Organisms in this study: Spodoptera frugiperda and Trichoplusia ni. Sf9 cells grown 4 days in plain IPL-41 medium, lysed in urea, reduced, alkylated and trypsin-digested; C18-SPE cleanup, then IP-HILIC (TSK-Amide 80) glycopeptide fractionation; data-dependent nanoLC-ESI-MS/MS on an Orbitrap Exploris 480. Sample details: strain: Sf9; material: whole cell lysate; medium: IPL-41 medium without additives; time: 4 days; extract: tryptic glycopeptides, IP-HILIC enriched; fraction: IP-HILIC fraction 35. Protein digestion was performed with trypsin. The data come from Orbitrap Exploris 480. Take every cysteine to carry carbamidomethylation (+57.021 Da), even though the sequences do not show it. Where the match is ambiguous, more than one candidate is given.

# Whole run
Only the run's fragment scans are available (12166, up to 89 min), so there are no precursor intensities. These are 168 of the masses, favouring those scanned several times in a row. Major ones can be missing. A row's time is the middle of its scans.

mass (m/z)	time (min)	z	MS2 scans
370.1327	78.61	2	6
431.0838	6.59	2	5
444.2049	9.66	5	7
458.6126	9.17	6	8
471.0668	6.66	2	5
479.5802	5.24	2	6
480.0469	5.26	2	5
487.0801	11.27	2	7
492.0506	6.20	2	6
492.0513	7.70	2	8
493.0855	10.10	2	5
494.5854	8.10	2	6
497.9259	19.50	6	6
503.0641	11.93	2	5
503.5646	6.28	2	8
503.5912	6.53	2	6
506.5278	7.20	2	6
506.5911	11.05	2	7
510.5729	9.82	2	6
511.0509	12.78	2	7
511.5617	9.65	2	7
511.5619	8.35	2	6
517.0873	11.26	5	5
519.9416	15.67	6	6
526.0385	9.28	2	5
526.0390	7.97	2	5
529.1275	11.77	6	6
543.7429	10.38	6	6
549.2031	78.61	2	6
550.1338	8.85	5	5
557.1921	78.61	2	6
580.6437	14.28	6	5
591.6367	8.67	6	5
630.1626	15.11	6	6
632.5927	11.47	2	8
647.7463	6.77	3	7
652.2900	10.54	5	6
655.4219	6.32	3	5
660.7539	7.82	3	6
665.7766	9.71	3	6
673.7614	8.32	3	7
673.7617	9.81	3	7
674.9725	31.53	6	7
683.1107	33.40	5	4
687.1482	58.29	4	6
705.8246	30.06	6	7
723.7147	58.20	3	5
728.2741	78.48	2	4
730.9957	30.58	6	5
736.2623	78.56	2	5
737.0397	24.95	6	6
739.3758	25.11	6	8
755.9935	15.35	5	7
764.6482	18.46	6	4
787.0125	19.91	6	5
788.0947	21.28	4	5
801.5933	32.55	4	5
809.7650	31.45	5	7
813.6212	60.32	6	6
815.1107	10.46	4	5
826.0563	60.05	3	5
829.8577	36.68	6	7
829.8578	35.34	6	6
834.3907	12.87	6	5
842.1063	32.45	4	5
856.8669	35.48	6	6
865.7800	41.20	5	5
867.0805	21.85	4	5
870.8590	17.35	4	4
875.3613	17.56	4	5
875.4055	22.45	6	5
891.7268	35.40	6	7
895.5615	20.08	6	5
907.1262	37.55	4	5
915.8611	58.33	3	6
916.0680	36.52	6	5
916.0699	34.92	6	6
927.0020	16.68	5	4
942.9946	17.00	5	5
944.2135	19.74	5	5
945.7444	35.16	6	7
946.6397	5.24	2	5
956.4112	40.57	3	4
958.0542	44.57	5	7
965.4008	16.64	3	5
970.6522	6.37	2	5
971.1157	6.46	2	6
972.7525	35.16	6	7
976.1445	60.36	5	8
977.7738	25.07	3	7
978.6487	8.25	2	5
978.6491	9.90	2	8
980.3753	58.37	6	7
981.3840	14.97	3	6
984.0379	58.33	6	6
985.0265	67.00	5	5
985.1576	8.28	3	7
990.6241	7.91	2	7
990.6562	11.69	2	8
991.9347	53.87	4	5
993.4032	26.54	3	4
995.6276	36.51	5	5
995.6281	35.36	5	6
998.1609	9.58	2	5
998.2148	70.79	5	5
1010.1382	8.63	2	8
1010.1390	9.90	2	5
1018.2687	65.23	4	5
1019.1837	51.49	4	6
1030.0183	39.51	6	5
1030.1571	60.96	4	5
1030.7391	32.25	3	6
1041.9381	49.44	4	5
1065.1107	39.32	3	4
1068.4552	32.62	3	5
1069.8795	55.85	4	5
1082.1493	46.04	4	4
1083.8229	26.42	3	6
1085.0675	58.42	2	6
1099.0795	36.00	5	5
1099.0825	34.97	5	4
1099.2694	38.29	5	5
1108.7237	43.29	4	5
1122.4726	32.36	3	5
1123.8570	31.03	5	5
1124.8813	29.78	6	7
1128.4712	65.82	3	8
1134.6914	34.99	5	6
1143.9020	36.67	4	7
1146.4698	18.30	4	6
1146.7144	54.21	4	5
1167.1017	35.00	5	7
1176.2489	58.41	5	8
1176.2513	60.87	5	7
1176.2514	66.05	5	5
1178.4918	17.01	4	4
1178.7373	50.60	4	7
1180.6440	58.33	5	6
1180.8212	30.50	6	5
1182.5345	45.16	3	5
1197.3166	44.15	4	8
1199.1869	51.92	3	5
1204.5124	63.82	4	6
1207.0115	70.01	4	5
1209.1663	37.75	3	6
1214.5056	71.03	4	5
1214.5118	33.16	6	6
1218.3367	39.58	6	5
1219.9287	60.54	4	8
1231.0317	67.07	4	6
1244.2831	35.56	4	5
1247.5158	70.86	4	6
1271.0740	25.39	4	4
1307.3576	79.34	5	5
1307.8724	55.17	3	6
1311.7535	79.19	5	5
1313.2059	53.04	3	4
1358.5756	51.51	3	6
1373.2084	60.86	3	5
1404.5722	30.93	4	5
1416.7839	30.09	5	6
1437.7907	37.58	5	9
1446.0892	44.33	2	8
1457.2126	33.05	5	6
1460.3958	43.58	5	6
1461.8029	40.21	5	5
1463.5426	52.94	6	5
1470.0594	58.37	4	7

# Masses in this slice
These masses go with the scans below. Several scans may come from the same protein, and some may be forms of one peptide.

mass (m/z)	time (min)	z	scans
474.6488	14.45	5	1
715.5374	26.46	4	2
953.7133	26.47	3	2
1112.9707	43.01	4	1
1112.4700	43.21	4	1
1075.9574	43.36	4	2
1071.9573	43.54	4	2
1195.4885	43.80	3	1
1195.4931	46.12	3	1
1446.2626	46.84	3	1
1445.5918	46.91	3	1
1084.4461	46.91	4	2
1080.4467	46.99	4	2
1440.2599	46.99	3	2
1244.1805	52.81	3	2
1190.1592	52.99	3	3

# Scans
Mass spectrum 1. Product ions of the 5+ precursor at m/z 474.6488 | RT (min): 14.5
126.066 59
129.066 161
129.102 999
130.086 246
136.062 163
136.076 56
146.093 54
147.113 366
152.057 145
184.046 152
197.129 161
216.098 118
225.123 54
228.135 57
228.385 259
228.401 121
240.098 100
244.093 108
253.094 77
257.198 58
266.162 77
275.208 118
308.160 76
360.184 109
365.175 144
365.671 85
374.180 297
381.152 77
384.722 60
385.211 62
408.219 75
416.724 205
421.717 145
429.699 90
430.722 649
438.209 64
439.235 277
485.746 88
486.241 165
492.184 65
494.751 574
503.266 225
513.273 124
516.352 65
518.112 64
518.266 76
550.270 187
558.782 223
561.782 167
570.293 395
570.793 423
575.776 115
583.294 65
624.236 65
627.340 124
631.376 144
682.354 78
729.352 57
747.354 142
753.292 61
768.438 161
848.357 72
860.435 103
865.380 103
Potential peptides: {"HKHSQELQQLNEQHDQLKK with an M+1 precursor": "98%"}
From: LOW QUALITY PROTEIN: myosin heavy chain, non-muscle (LOC118264677, A0A9R0E7Q1)
Interpreted peaks:
y1-H2O: 129.102
y1-NH3: 130.086
y1: 147.113
int SQ: 216.098
int LN: 228.135
int NE: 244.093
int HD: 253.094
y2-H2O: 257.198
b2: 266.162
y2: 275.208
b6-H2O²⁺: 365.175
b6-NH3²⁺: 365.671
b6²⁺: 374.180
int QHD: 381.152
y6²⁺: 384.722
b3-H2O: 385.211
b7-H2O²⁺: 421.717
b7²⁺: 430.722
b8-H2O²⁺: 485.746
b8-NH3²⁺: 486.241
b8²⁺: 494.751
y8²⁺: 513.273
y4: 516.352
b9-NH3²⁺: 550.270
b9²⁺: 558.782
y9-NH3²⁺: 561.782
y9²⁺: 570.293
y9²⁺+i: 570.793
y5: 631.376
y11-NH3²⁺: 682.354
b6: 747.354
y6: 768.438
b7: 860.435

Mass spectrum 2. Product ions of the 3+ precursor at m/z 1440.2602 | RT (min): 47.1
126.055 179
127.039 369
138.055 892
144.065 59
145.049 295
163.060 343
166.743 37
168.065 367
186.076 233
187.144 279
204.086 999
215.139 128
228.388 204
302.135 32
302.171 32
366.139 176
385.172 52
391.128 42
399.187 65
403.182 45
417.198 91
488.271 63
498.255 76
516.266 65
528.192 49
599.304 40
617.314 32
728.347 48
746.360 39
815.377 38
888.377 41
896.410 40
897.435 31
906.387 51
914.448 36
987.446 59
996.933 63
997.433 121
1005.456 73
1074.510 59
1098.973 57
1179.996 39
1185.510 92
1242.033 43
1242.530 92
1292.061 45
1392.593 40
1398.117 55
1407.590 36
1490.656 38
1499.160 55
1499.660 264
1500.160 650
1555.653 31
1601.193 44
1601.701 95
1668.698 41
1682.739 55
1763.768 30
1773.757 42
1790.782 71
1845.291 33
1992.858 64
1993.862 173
Potential peptides: none found

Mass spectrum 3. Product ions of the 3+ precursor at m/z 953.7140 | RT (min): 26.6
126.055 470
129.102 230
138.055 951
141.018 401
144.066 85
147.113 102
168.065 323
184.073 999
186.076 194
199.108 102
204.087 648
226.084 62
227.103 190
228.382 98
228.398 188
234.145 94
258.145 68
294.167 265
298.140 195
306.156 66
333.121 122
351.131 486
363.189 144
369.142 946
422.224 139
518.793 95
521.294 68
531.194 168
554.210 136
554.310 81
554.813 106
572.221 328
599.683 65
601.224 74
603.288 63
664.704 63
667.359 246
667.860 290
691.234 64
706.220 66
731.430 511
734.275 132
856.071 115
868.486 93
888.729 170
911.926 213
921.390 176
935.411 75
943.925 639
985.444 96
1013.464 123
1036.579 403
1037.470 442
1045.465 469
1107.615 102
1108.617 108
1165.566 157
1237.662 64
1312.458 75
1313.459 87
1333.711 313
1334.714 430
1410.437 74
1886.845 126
Potential peptides: {"RHS[+79.9663]S[+79.9663]AS[+79.9663]GDEEETPEAPAHPLVSTSK": "90%"}
From: peptidylprolyl isomerase (LOC118269677, A0A9R0F5N1)
Interpreted peaks:
y1-H2O: 129.102
y1: 147.113
y2: 234.145
b2: 294.167
b3-H3PO4: 363.189
y4: 422.224
y10²⁺: 518.793
y5: 521.294
y11²⁺: 554.310
y11²⁺+i: 554.813
b10-H3PO4²⁺: 599.683
b5-H3PO4: 601.224
y13²⁺: 667.359
y13²⁺+i: 667.860
y7: 731.430
y8: 868.486
y10: 1036.579
y11: 1107.615
y11+i: 1108.617
y13: 1333.711
y13+i: 1334.714

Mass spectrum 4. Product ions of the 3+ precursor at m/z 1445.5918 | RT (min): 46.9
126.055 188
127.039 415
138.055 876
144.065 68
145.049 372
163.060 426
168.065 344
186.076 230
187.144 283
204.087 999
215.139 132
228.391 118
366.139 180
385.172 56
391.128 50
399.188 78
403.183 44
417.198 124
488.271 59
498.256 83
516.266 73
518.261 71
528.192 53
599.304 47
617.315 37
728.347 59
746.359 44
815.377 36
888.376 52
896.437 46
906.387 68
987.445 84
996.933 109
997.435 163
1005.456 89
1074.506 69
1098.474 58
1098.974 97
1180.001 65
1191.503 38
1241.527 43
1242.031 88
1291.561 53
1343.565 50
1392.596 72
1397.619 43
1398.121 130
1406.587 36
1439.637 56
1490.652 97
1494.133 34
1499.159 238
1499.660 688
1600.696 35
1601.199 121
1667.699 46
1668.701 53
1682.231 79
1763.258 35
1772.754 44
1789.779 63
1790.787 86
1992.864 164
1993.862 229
Potential peptides: {"TLSDVTECVPIDNFGCDGHEN[+1540.5285]STVK": "90%"}
From: GPI ethanolamine phosphate transferase 3 isoform X1 (LOC118266152, A0A9R0EHN4)
Interpreted peaks:
HexNAc fragment: 138.055
HexNAc fragment: 144.065
HexNAc-2H2O: 168.065
HexNAc-H2O: 186.076
a2: 187.144
HexNAc: 204.087
b2: 215.139
HexHexNAc: 366.139
int TEC: 391.128
b4-H2O: 399.188
int SDVT: 403.183
b4: 417.198
a5: 488.271
b5-H2O: 498.256
b5: 516.266
Hex2HexNAc: 528.192
b6-H2O: 599.304
b6: 617.315
b7-H2O: 728.347
b7: 746.359
b8-H2O: 888.376
b8: 906.387
b9-H2O: 987.445
b9: 1005.456
Y0²⁺: 1397.619
Y0²⁺+i: 1398.121
Y1²⁺: 1499.159
Y1²⁺+i: 1499.660
Y2²⁺: 1600.696
Y2²⁺+i: 1601.199
y16-NH3: 1772.754
y16: 1789.779
b16-H2O: 1790.787

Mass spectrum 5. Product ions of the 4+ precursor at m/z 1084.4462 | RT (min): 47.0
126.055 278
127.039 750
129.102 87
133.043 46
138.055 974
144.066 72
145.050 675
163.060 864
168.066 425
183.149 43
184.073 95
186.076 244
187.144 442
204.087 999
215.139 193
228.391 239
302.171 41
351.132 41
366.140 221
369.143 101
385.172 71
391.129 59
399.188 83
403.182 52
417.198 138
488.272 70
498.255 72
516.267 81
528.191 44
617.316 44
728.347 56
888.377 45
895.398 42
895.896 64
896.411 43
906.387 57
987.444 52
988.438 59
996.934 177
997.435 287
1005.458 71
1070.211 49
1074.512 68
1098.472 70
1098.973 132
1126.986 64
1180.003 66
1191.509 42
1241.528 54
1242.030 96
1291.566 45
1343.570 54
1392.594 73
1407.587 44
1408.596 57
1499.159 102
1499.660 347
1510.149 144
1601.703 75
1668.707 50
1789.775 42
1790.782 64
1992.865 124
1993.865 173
Potential peptides: not identified

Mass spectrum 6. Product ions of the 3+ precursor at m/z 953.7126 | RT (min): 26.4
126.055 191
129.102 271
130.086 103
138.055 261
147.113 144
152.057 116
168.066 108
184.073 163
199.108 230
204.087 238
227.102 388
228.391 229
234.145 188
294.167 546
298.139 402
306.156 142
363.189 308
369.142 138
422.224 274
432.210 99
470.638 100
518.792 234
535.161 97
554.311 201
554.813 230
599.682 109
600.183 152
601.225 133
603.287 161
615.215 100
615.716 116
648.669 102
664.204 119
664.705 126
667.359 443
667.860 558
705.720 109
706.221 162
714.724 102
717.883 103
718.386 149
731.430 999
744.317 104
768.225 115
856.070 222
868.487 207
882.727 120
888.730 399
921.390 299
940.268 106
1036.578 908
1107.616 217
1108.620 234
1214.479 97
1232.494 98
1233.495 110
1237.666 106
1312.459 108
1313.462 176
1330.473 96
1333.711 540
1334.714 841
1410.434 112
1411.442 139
Same precursor as scan 3 and at about the same time. The peaks in common include scan 3's y7, y8, y10, y10²⁺, y11, y11²⁺, y13 and y13²⁺.
Potential peptides: {"RHS[+79.9663]S[+79.9663]AS[+79.9663]GDEEETPEAPAHPLVSTSK": "98%"}
From: peptidylprolyl isomerase (LOC118269677, A0A9R0F5N1)
Interpreted peaks:
y1-H2O: 129.102
y1-NH3: 130.086
y1: 147.113
int TP: 199.108
int PE: 227.102
y2: 234.145
b2: 294.167
int PEA: 298.139
int PAH: 306.156
b3-H3PO4: 363.189
y4: 422.224
b8-H3PO4²⁺: 470.638
y10²⁺: 518.792
b9-H3PO4²⁺: 535.161
y11²⁺: 554.311
y11²⁺+i: 554.813
b10-H3PO4²⁺: 599.682
b10-H3PO4²⁺+i: 600.183
b5-H3PO4: 601.225
int PEAPAH: 603.287
b10²⁺: 648.669
b11-H3PO4²⁺: 664.204
b11-H3PO4²⁺+i: 664.705
y13²⁺: 667.359
y13²⁺+i: 667.860
b12-H3PO4²⁺: 714.724
y14²⁺: 717.883
y14²⁺+i: 718.386
y7: 731.430
b6-H3PO4: 768.225
y8: 868.487
b8-H3PO4: 940.268
y10: 1036.578
y11: 1107.616
y11+i: 1108.620
y13: 1333.711
y13+i: 1334.714

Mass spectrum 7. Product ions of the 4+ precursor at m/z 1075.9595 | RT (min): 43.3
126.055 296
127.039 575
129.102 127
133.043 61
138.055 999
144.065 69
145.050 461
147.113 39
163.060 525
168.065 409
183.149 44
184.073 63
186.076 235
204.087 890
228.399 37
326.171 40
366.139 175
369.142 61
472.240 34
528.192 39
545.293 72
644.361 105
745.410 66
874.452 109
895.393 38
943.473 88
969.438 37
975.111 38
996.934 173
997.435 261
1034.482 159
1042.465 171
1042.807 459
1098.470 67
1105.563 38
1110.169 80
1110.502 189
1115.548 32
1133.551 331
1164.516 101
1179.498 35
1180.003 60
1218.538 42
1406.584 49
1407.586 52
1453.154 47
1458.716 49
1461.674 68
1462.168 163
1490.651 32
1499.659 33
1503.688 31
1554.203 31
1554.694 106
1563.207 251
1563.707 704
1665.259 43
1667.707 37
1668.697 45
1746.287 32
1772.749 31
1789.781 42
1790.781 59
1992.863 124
Potential peptides: {"KTLSDVTECVPIDNFGCDGHEN[+1378.4757]STVK": "90%"}
From: GPI ethanolamine phosphate transferase 3 isoform X1 (LOC118266152, A0A9R0EHN4)
Interpreted peaks:
y1-H2O: 129.102
immonium C(cam): 133.043
HexNAc fragment: 138.055
HexNAc fragment: 144.065
y1: 147.113
HexNAc-2H2O: 168.065
HexNAc-H2O: 186.076
HexNAc: 204.087
int PID: 326.171
HexHexNAc: 366.139
Hex2HexNAc: 528.192
b5: 545.293
b6: 644.361
b7: 745.410
b8: 874.452
y16²⁺: 895.393
b9: 1034.482
Y1³⁺: 1042.465
Y1³⁺+i: 1042.807
a10: 1105.563
Y2³⁺: 1110.169
Y2³⁺+i: 1110.502
b10-H2O: 1115.548
b10: 1133.551
b21-NH3²⁺: 1179.498
b21-NH3²⁺+i: 1180.003
b13: 1458.716
Y0²⁺: 1461.674
Y0²⁺+i: 1462.168
Y1²⁺: 1563.207
Y1²⁺+i: 1563.707
y16-NH3: 1772.749
y16: 1789.781
y16+i: 1790.781

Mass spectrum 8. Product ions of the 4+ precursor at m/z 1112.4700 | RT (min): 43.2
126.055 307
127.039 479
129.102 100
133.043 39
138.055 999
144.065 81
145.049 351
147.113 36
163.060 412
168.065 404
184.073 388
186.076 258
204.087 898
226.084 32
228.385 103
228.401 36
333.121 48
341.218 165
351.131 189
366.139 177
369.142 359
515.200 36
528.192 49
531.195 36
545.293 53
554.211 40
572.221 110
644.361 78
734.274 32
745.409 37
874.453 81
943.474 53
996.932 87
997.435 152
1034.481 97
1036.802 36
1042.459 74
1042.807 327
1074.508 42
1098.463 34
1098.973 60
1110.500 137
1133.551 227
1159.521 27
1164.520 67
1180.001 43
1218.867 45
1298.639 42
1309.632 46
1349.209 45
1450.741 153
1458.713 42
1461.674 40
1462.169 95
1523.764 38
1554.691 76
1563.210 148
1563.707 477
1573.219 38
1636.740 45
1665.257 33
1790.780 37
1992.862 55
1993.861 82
Potential peptides: {"KTLSDVTECVPIDNFGCDGHENSTVK with an N-glycan of about 1525 Da, composition not settled": "90%"}
From: GPI ethanolamine phosphate transferase 3 isoform X1 (LOC118266152, A0A9R0EHN4)
Interpreted peaks:
y1-H2O: 129.102
immonium C(cam): 133.043
HexNAc fragment: 138.055
HexNAc fragment: 144.065
y1: 147.113
HexNAc-2H2O: 168.065
HexNAc-H2O: 186.076
HexNAc: 204.087
HexHexNAc: 366.139
Hex2HexNAc: 528.192
b5: 545.293
b6: 644.361
b7: 745.409
b8: 874.453
b9: 1034.481
b10: 1133.551
b13: 1458.713
Y0²⁺: 1461.674
Y0²⁺+i: 1462.169
Y1²⁺: 1563.210
Y1²⁺+i: 1563.707

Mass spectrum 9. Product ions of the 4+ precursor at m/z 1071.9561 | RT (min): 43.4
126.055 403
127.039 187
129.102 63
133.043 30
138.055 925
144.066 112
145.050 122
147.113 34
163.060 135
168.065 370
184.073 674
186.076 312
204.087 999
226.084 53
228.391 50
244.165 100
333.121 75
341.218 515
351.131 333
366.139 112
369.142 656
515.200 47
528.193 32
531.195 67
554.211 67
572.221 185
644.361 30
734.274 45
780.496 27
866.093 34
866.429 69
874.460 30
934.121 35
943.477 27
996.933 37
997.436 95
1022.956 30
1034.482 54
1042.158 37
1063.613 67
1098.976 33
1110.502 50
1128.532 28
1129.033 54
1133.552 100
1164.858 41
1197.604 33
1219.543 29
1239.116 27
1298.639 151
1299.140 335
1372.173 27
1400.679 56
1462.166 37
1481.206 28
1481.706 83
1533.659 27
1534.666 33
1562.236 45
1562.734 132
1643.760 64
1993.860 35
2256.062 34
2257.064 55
Potential peptides: unassigned

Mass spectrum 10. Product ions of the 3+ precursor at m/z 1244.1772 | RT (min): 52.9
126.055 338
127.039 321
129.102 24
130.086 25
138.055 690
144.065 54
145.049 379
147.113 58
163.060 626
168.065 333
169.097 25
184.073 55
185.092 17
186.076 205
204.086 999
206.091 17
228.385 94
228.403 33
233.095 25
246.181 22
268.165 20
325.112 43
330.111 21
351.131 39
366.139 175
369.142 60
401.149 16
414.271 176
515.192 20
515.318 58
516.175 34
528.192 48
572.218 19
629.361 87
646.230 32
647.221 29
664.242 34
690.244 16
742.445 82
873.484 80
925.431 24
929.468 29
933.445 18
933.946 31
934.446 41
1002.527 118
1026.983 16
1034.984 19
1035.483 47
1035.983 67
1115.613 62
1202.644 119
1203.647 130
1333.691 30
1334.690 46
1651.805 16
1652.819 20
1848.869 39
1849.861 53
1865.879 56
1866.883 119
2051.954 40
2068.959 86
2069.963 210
Potential peptides: {"EMSAN[+1864.6342]MSLEMLNTPAVK": "90%"}
From: UDP-glucuronosyltransferase (LOC118278849, A0A9R0F2L8)
Interpreted peaks:
y1-H2O: 129.102
y1-NH3: 130.086
HexNAc fragment: 138.055
HexNAc fragment: 144.065
y1: 147.113
HexNAc-2H2O: 168.065
int PA: 169.097
HexNAc-H2O: 186.076
HexNAc: 204.086
a2: 233.095
y2: 246.181
int PAV: 268.165
b3-H2O: 330.111
HexHexNAc: 366.139
b4-H2O: 401.149
y4: 414.271
b5-H2O: 515.192
y5: 515.318
b5-NH3: 516.175
Hex2HexNAc: 528.192
y6: 629.361
b6-H2O: 646.230
b6-NH3: 647.221
b6: 664.242
y7: 742.445
y8: 873.484
Y0²⁺: 933.445
Y0²⁺+i: 933.946
Y0²⁺+2i: 934.446
y9: 1002.527
Y1²⁺: 1034.984
y10: 1115.613
y11: 1202.644
y11+i: 1203.647
y12: 1333.691
y12+i: 1334.690
Y0: 1865.879
Y0+i: 1866.883
Y1: 2068.959
Y1+i: 2069.963

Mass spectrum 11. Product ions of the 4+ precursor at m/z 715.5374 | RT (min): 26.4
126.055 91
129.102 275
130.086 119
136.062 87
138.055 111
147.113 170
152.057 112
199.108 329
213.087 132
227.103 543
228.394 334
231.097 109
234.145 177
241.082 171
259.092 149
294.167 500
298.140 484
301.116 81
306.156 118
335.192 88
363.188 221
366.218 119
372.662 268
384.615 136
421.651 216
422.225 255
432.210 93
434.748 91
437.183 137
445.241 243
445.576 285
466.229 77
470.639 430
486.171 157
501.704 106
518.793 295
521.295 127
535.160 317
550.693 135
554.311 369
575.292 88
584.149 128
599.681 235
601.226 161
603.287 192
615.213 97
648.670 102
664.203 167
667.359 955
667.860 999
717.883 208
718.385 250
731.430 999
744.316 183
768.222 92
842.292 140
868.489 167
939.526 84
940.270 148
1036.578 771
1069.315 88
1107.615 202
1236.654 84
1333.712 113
The same neutral mass as scan 3, at another charge and at about the same time. The peaks in common include that scan's y7, y8, y10, y10²⁺, y11, y11²⁺, y13 and y13²⁺.
Potential peptides: {"RHS[+79.9663]S[+79.9663]AS[+79.9663]GDEEETPEAPAHPLVSTSK": "99%"}
From: peptidylprolyl isomerase (LOC118269677, A0A9R0F5N1)
Interpreted peaks:
y1-H2O: 129.102
y1-NH3: 130.086
y1: 147.113
int TP: 199.108
int ET-H2O: 213.087
int PE: 227.103
int ET: 231.097
y2: 234.145
int EE-H2O: 241.082
int EE: 259.092
b2: 294.167
int PEA: 298.140
b5-H3PO4²⁺: 301.116
int PAH: 306.156
y3: 335.192
b3-H3PO4: 363.188
y7²⁺: 366.218
b6-H3PO4²⁺: 384.615
y4: 422.225
y8²⁺: 434.748
y13³⁺: 445.241
y13³⁺+i: 445.576
int PEAPA: 466.229
b8-H3PO4²⁺: 470.639
y10²⁺: 518.793
y5: 521.295
b9-H3PO4²⁺: 535.160
y11²⁺: 554.311
b9²⁺: 584.149
b10-H3PO4²⁺: 599.681
b5-H3PO4: 601.226
int PEAPAH: 603.287
b10²⁺: 648.670
b11-H3PO4²⁺: 664.203
y13²⁺: 667.359
y13²⁺+i: 667.860
y14²⁺: 717.883
y14²⁺+i: 718.385
y7: 731.430
b6-H3PO4: 768.222
y8: 868.489
y9: 939.526
b8-H3PO4: 940.270
y10: 1036.578
b9-H3PO4: 1069.315
y11: 1107.615
y12: 1236.654
y13: 1333.712

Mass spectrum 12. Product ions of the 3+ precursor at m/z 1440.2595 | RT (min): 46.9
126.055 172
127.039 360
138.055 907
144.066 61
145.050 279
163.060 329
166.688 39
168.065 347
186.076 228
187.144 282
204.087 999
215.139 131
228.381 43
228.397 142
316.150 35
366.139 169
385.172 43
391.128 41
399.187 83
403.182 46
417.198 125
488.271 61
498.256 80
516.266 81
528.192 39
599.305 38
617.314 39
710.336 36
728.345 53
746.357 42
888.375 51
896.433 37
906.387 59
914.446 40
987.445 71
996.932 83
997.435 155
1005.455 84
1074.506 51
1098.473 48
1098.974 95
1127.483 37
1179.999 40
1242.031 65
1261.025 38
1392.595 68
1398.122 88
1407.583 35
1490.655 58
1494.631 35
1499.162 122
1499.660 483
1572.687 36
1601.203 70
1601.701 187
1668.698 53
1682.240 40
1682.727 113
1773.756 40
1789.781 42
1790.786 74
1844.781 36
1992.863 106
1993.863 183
Potential peptides: unassigned

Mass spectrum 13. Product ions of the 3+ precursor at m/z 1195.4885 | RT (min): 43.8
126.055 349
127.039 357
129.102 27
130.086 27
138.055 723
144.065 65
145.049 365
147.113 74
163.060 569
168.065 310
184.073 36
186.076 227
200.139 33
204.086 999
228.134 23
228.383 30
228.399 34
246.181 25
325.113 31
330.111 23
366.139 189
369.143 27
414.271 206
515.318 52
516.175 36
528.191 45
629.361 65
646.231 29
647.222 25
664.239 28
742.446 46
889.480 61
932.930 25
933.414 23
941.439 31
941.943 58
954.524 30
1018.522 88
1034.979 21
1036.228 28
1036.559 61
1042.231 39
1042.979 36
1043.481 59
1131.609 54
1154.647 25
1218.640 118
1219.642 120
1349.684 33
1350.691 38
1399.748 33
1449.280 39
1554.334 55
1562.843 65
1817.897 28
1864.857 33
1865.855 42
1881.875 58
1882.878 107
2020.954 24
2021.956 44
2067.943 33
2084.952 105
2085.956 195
Potential peptides: {"EMSAN[+1702.5813]MSLEM[+15.9949]LNTPAVK": "90%"}
From: UDP-glucuronosyltransferase (LOC118278849, A0A9R0F2L8)
Interpreted peaks:
y1-H2O: 129.102
y1-NH3: 130.086
HexNAc fragment: 138.055
HexNAc fragment: 144.065
y1: 147.113
HexNAc-2H2O: 168.065
HexNAc-H2O: 186.076
int LN-CO: 200.139
HexNAc: 204.086
int LN: 228.134
y2: 246.181
b3-H2O: 330.111
HexHexNAc: 366.139
y4: 414.271
y5: 515.318
b5-NH3: 516.175
Hex2HexNAc: 528.191
y6: 629.361
b6-H2O: 646.231
b6-NH3: 647.222
b6: 664.239
y7: 742.446
y8: 889.480
Y0²⁺: 941.439
Y0²⁺+i: 941.943
y9-CH4SO: 954.524
y9: 1018.522
Y1²⁺: 1042.979
Y1²⁺+i: 1043.481
y10: 1131.609
y11-CH4SO: 1154.647
y11: 1218.640
y11+i: 1219.642
y12: 1349.684
y12+i: 1350.691
Y0: 1881.875
Y0+i: 1882.878
Y1: 2084.952
Y1+i: 2085.956

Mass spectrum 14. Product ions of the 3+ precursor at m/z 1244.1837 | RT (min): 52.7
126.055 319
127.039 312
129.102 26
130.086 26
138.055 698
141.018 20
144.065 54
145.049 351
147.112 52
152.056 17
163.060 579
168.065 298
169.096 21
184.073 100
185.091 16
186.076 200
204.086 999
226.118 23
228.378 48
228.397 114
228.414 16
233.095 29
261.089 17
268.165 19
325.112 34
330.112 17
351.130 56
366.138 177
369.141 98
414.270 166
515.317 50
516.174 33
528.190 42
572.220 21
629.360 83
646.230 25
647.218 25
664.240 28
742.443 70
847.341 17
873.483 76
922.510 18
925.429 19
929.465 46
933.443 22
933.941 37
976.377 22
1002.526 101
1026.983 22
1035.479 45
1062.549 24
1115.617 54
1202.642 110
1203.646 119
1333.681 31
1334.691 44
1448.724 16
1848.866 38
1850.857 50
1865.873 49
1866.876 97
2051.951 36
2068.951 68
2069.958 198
Potential peptides: {"EMSAN[+1864.6342]MSLEMLNTPAVK": "90%"}
From: UDP-glucuronosyltransferase (LOC118278849, A0A9R0F2L8)
Interpreted peaks:
y1-H2O: 129.102
y1-NH3: 130.086
HexNAc fragment: 138.055
HexNAc fragment: 144.065
y1: 147.112
HexNAc-2H2O: 168.065
int PA: 169.096
HexNAc-H2O: 186.076
HexNAc: 204.086
a2: 233.095
b2: 261.089
int PAV: 268.165
b3-H2O: 330.112
HexHexNAc: 366.138
y4: 414.270
y5: 515.317
b5-NH3: 516.174
Hex2HexNAc: 528.190
y6: 629.360
b6-H2O: 646.230
b6-NH3: 647.218
b6: 664.240
y7: 742.443
y8: 873.483
Y0²⁺: 933.443
Y0²⁺+i: 933.941
b9-NH3: 976.377
y9: 1002.526
y10: 1115.617
y11: 1202.642
y11+i: 1203.646
y12: 1333.681
y12+i: 1334.691
Y0: 1865.873
Y0+i: 1866.876
Y1: 2068.951

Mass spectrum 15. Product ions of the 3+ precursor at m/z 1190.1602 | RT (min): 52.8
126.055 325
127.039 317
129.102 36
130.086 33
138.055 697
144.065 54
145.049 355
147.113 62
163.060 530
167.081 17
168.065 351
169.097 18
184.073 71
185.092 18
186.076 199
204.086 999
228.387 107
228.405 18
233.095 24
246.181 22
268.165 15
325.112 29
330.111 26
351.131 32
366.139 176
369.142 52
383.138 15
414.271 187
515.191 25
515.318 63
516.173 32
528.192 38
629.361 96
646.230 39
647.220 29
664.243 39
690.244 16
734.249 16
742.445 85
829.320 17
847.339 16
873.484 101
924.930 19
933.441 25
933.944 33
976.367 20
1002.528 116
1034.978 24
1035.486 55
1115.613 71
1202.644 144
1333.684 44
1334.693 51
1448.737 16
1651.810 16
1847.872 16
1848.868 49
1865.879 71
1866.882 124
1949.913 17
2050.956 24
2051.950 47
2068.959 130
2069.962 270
Potential peptides: {"EMSAN[+1702.5813]MSLEMLNTPAVK": "90%"}
From: UDP-glucuronosyltransferase (LOC118278849, A0A9R0F2L8)
Interpreted peaks:
y1-H2O: 129.102
y1-NH3: 130.086
HexNAc fragment: 138.055
HexNAc fragment: 144.065
y1: 147.113
HexNAc-2H2O: 168.065
int PA: 169.097
HexNAc-H2O: 186.076
HexNAc: 204.086
a2: 233.095
y2: 246.181
int PAV: 268.165
b3-H2O: 330.111
HexHexNAc: 366.139
y4: 414.271
b5-H2O: 515.191
y5: 515.318
b5-NH3: 516.173
Hex2HexNAc: 528.192
y6: 629.361
b6-H2O: 646.230
b6-NH3: 647.220
b6: 664.243
b7-NH3: 734.249
y7: 742.445
b8-NH3: 847.339
y8: 873.484
Y0²⁺: 933.441
Y0²⁺+i: 933.944
b9-NH3: 976.367
y9: 1002.528
Y1²⁺: 1034.978
Y1²⁺+i: 1035.486
y10: 1115.613
y11: 1202.644
y12: 1333.684
y12+i: 1334.693
Y0: 1865.879
Y0+i: 1866.882
Y1: 2068.959
Y1+i: 2069.962

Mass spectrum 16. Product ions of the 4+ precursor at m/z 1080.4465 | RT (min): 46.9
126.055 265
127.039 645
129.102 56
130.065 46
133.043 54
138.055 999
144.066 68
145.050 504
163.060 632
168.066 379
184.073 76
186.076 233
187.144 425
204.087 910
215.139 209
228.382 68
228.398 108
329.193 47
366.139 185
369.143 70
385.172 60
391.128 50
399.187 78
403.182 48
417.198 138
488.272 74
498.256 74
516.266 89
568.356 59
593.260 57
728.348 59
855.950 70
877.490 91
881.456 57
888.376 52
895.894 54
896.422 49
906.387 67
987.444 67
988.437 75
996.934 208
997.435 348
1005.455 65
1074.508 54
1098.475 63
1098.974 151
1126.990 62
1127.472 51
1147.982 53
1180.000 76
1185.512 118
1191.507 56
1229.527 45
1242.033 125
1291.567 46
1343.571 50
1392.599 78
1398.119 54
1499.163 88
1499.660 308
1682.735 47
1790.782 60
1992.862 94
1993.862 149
Potential peptides: {"TLSDVTECVPIDNFGCDGHENSTVK with an N-glycan of about 1525 Da, composition not settled": "90%"}
From: GPI ethanolamine phosphate transferase 3 isoform X1 (LOC118266152, A0A9R0EHN4)
Interpreted peaks:
y1-H2O: 129.102
immonium C(cam): 133.043
HexNAc fragment: 138.055
HexNAc fragment: 144.066
HexNAc-2H2O: 168.066
HexNAc-H2O: 186.076
a2: 187.144
HexNAc: 204.087
b2: 215.139
HexHexNAc: 366.139
int TEC: 391.128
b4-H2O: 399.187
int SDVT: 403.182
b4: 417.198
a5: 488.272
b5-H2O: 498.256
b5: 516.266
b7-H2O: 728.348
b8-H2O: 888.376
b8: 906.387
b9-H2O: 987.444
b9: 1005.455
Y5³⁺: 1229.527
Y1²⁺: 1499.163
b16-H2O: 1790.782

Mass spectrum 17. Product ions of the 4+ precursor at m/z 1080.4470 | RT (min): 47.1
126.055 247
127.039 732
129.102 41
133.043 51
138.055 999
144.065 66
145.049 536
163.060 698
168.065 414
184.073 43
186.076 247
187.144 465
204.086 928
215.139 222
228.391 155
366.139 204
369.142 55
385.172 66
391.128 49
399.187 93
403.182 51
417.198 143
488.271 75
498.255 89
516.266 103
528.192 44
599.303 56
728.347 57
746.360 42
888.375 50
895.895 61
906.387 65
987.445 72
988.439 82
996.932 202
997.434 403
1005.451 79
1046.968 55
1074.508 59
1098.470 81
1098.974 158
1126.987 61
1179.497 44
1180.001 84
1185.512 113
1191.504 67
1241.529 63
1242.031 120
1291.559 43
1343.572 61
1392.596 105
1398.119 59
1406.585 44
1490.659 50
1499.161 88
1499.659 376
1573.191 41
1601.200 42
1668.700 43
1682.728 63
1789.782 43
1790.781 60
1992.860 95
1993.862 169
Potential peptides: unidentified

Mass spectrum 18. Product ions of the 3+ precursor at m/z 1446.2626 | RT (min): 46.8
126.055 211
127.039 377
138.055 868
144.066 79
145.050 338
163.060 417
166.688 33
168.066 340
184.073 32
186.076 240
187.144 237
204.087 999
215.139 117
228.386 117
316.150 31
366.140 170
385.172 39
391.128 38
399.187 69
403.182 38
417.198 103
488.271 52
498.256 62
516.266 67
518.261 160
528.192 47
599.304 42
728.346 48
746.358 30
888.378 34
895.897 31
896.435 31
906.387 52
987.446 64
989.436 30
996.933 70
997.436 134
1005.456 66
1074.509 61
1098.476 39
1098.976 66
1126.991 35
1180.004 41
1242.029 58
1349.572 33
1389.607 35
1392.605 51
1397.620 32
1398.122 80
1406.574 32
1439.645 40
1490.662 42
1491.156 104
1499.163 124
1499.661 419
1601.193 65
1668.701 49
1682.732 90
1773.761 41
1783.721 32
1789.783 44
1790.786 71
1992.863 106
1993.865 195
Potential peptides: {"TLSDVTECVPIDNFGCDGHEN[+1540.5285]STVK with an M+2 precursor": "90%"}
From: GPI ethanolamine phosphate transferase 3 isoform X1 (LOC118266152, A0A9R0EHN4)
Interpreted peaks:
HexNAc fragment: 138.055
HexNAc fragment: 144.066
HexNAc-2H2O: 168.066
HexNAc-H2O: 186.076
a2: 187.144
HexNAc: 204.087
b2: 215.139
int LSD: 316.150
HexHexNAc: 366.140
int TEC: 391.128
b4-H2O: 399.187
int SDVT: 403.182
b4: 417.198
a5: 488.271
b5-H2O: 498.256
b5: 516.266
Hex2HexNAc: 528.192
b6-H2O: 599.304
b7-H2O: 728.346
b7: 746.358
b8-H2O: 888.378
b8: 906.387
b9-H2O: 987.446
b9: 1005.456
Y0²⁺: 1397.620
Y0²⁺+i: 1398.122
Y1²⁺: 1499.163
Y1²⁺+i: 1499.661
y16: 1789.783
b16-H2O: 1790.786

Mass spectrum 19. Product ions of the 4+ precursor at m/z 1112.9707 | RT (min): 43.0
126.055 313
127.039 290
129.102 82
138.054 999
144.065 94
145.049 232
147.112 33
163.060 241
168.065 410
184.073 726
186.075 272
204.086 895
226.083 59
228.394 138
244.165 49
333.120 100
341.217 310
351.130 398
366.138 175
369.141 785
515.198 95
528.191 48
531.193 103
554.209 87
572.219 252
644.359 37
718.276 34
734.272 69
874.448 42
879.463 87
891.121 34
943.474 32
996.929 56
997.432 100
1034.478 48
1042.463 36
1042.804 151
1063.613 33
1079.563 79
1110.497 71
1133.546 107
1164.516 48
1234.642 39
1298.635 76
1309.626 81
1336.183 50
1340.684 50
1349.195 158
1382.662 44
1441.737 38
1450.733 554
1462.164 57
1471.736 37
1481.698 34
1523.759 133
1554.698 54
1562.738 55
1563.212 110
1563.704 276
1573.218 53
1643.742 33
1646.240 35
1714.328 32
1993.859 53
Potential peptides: no peptide assigned

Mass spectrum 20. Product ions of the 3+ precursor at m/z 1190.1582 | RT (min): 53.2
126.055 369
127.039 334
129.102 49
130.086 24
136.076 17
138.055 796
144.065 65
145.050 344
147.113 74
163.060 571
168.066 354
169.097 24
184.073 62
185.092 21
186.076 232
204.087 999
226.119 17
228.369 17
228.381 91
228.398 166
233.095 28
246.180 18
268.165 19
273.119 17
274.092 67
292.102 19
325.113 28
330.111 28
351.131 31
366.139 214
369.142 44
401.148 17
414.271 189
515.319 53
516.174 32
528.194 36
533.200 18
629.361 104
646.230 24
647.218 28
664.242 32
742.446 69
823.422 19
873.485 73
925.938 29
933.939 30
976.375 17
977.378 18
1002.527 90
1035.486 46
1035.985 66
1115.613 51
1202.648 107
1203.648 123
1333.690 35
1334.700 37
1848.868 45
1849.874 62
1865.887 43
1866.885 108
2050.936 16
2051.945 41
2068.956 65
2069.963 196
Potential peptides: {"EMSANMSLEMLNTPAVK, glycosylated (about 1703 Da of glycan, composition uncertain)": "90%"}
From: UDP-glucuronosyltransferase (LOC118278849, A0A9R0F2L8)
Interpreted peaks:
y1-H2O: 129.102
y1-NH3: 130.086
HexNAc fragment: 138.055
HexNAc fragment: 144.065
y1: 147.113
HexNAc-2H2O: 168.066
int PA: 169.097
HexNAc-H2O: 186.076
HexNAc: 204.087
a2: 233.095
y2: 246.180
int PAV: 268.165
int SAN: 273.119
b3-H2O: 330.111
HexHexNAc: 366.139
b4-H2O: 401.148
y4: 414.271
y5: 515.319
b5-NH3: 516.174
Hex2HexNAc: 528.194
b5: 533.200
y6: 629.361
b6-H2O: 646.230
b6-NH3: 647.218
b6: 664.242
y7: 742.446
y8: 873.485
b9-NH3: 976.375
b9-NH3+i: 977.378
y9: 1002.527
y10: 1115.613
y11: 1202.648
y11+i: 1203.648
y12: 1333.690
y12+i: 1334.700
Y0: 1865.887
Y1: 2068.956

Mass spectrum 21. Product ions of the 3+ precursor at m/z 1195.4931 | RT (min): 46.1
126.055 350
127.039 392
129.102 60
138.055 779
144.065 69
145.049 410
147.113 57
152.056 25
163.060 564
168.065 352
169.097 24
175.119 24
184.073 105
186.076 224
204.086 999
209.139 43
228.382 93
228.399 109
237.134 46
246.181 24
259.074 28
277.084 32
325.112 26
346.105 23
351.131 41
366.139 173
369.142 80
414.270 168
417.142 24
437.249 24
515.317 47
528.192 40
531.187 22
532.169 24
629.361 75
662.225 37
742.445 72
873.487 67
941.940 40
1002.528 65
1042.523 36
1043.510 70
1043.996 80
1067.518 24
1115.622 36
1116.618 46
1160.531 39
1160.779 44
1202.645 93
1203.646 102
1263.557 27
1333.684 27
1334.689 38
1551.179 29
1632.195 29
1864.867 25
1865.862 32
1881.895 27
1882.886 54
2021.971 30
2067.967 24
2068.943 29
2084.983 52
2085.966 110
Potential peptides: no peptide assigned

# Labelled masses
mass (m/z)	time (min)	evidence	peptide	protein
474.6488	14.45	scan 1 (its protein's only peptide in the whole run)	HKHSQELQQLNEQHDQLKK with an M+1 precursor	LOW QUALITY PROTEIN: myosin heavy chain, non-muscle (A0A9R0E7Q1) (rests on one peptide)
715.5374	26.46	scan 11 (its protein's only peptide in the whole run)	RHS[+79.9663]S[+79.9663]AS[+79.9663]GDEEETPEAPAHPLVSTSK	peptidylprolyl isomerase (A0A9R0F5N1) (rests on one peptide)
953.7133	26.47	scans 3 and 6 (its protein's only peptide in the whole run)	RHS[+79.9663]S[+79.9663]AS[+79.9663]GDEEETPEAPAHPLVSTSK	peptidylprolyl isomerase (A0A9R0F5N1) (rests on one peptide)
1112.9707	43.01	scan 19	not assigned	-
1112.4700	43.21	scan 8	KTLSDVTECVPIDNFGCDGHENSTVK with an N-glycan of about 1525 Da, composition not settled	GPI ethanolamine phosphate transferase 3 isoform X1 (A0A9R0EHN4)
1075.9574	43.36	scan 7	KTLSDVTECVPIDNFGCDGHEN[+1378.4757]STVK	GPI ethanolamine phosphate transferase 3 isoform X1 (A0A9R0EHN4)
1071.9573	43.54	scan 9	not assigned	-
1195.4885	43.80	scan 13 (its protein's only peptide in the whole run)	EMSAN[+1702.5813]MSLEM[+15.9949]LNTPAVK	UDP-glucuronosyltransferase (A0A9R0F2L8) (rests on one peptide)
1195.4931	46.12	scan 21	not assigned	-
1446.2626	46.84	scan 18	TLSDVTECVPIDNFGCDGHEN[+1540.5285]STVK with an M+2 precursor	GPI ethanolamine phosphate transferase 3 isoform X1 (A0A9R0EHN4)
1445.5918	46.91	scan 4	TLSDVTECVPIDNFGCDGHEN[+1540.5285]STVK	GPI ethanolamine phosphate transferase 3 isoform X1 (A0A9R0EHN4)
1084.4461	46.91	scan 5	not assigned	-
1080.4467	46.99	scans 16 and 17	TLSDVTECVPIDNFGCDGHENSTVK carrying about 1525 Da of N-glycan of unsettled composition	GPI ethanolamine phosphate transferase 3 isoform X1 (A0A9R0EHN4)
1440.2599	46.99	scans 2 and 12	not assigned	-
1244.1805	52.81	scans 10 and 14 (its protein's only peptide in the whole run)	EMSAN[+1864.6342]MSLEMLNTPAVK	UDP-glucuronosyltransferase (A0A9R0F2L8) (rests on one peptide)
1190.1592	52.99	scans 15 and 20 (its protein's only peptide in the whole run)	EMSAN[+1702.5813]MSLEMLNTPAVK	UDP-glucuronosyltransferase (A0A9R0F2L8) (rests on one peptide)

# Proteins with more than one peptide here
- Scans 4, 7, 8, 16 and 18: 2 peptides of GPI ethanolamine phosphate transferase 3 isoform X1 (LOC118266152, A0A9R0EHN4). These scans cover residues 34-59 of its 949 residues.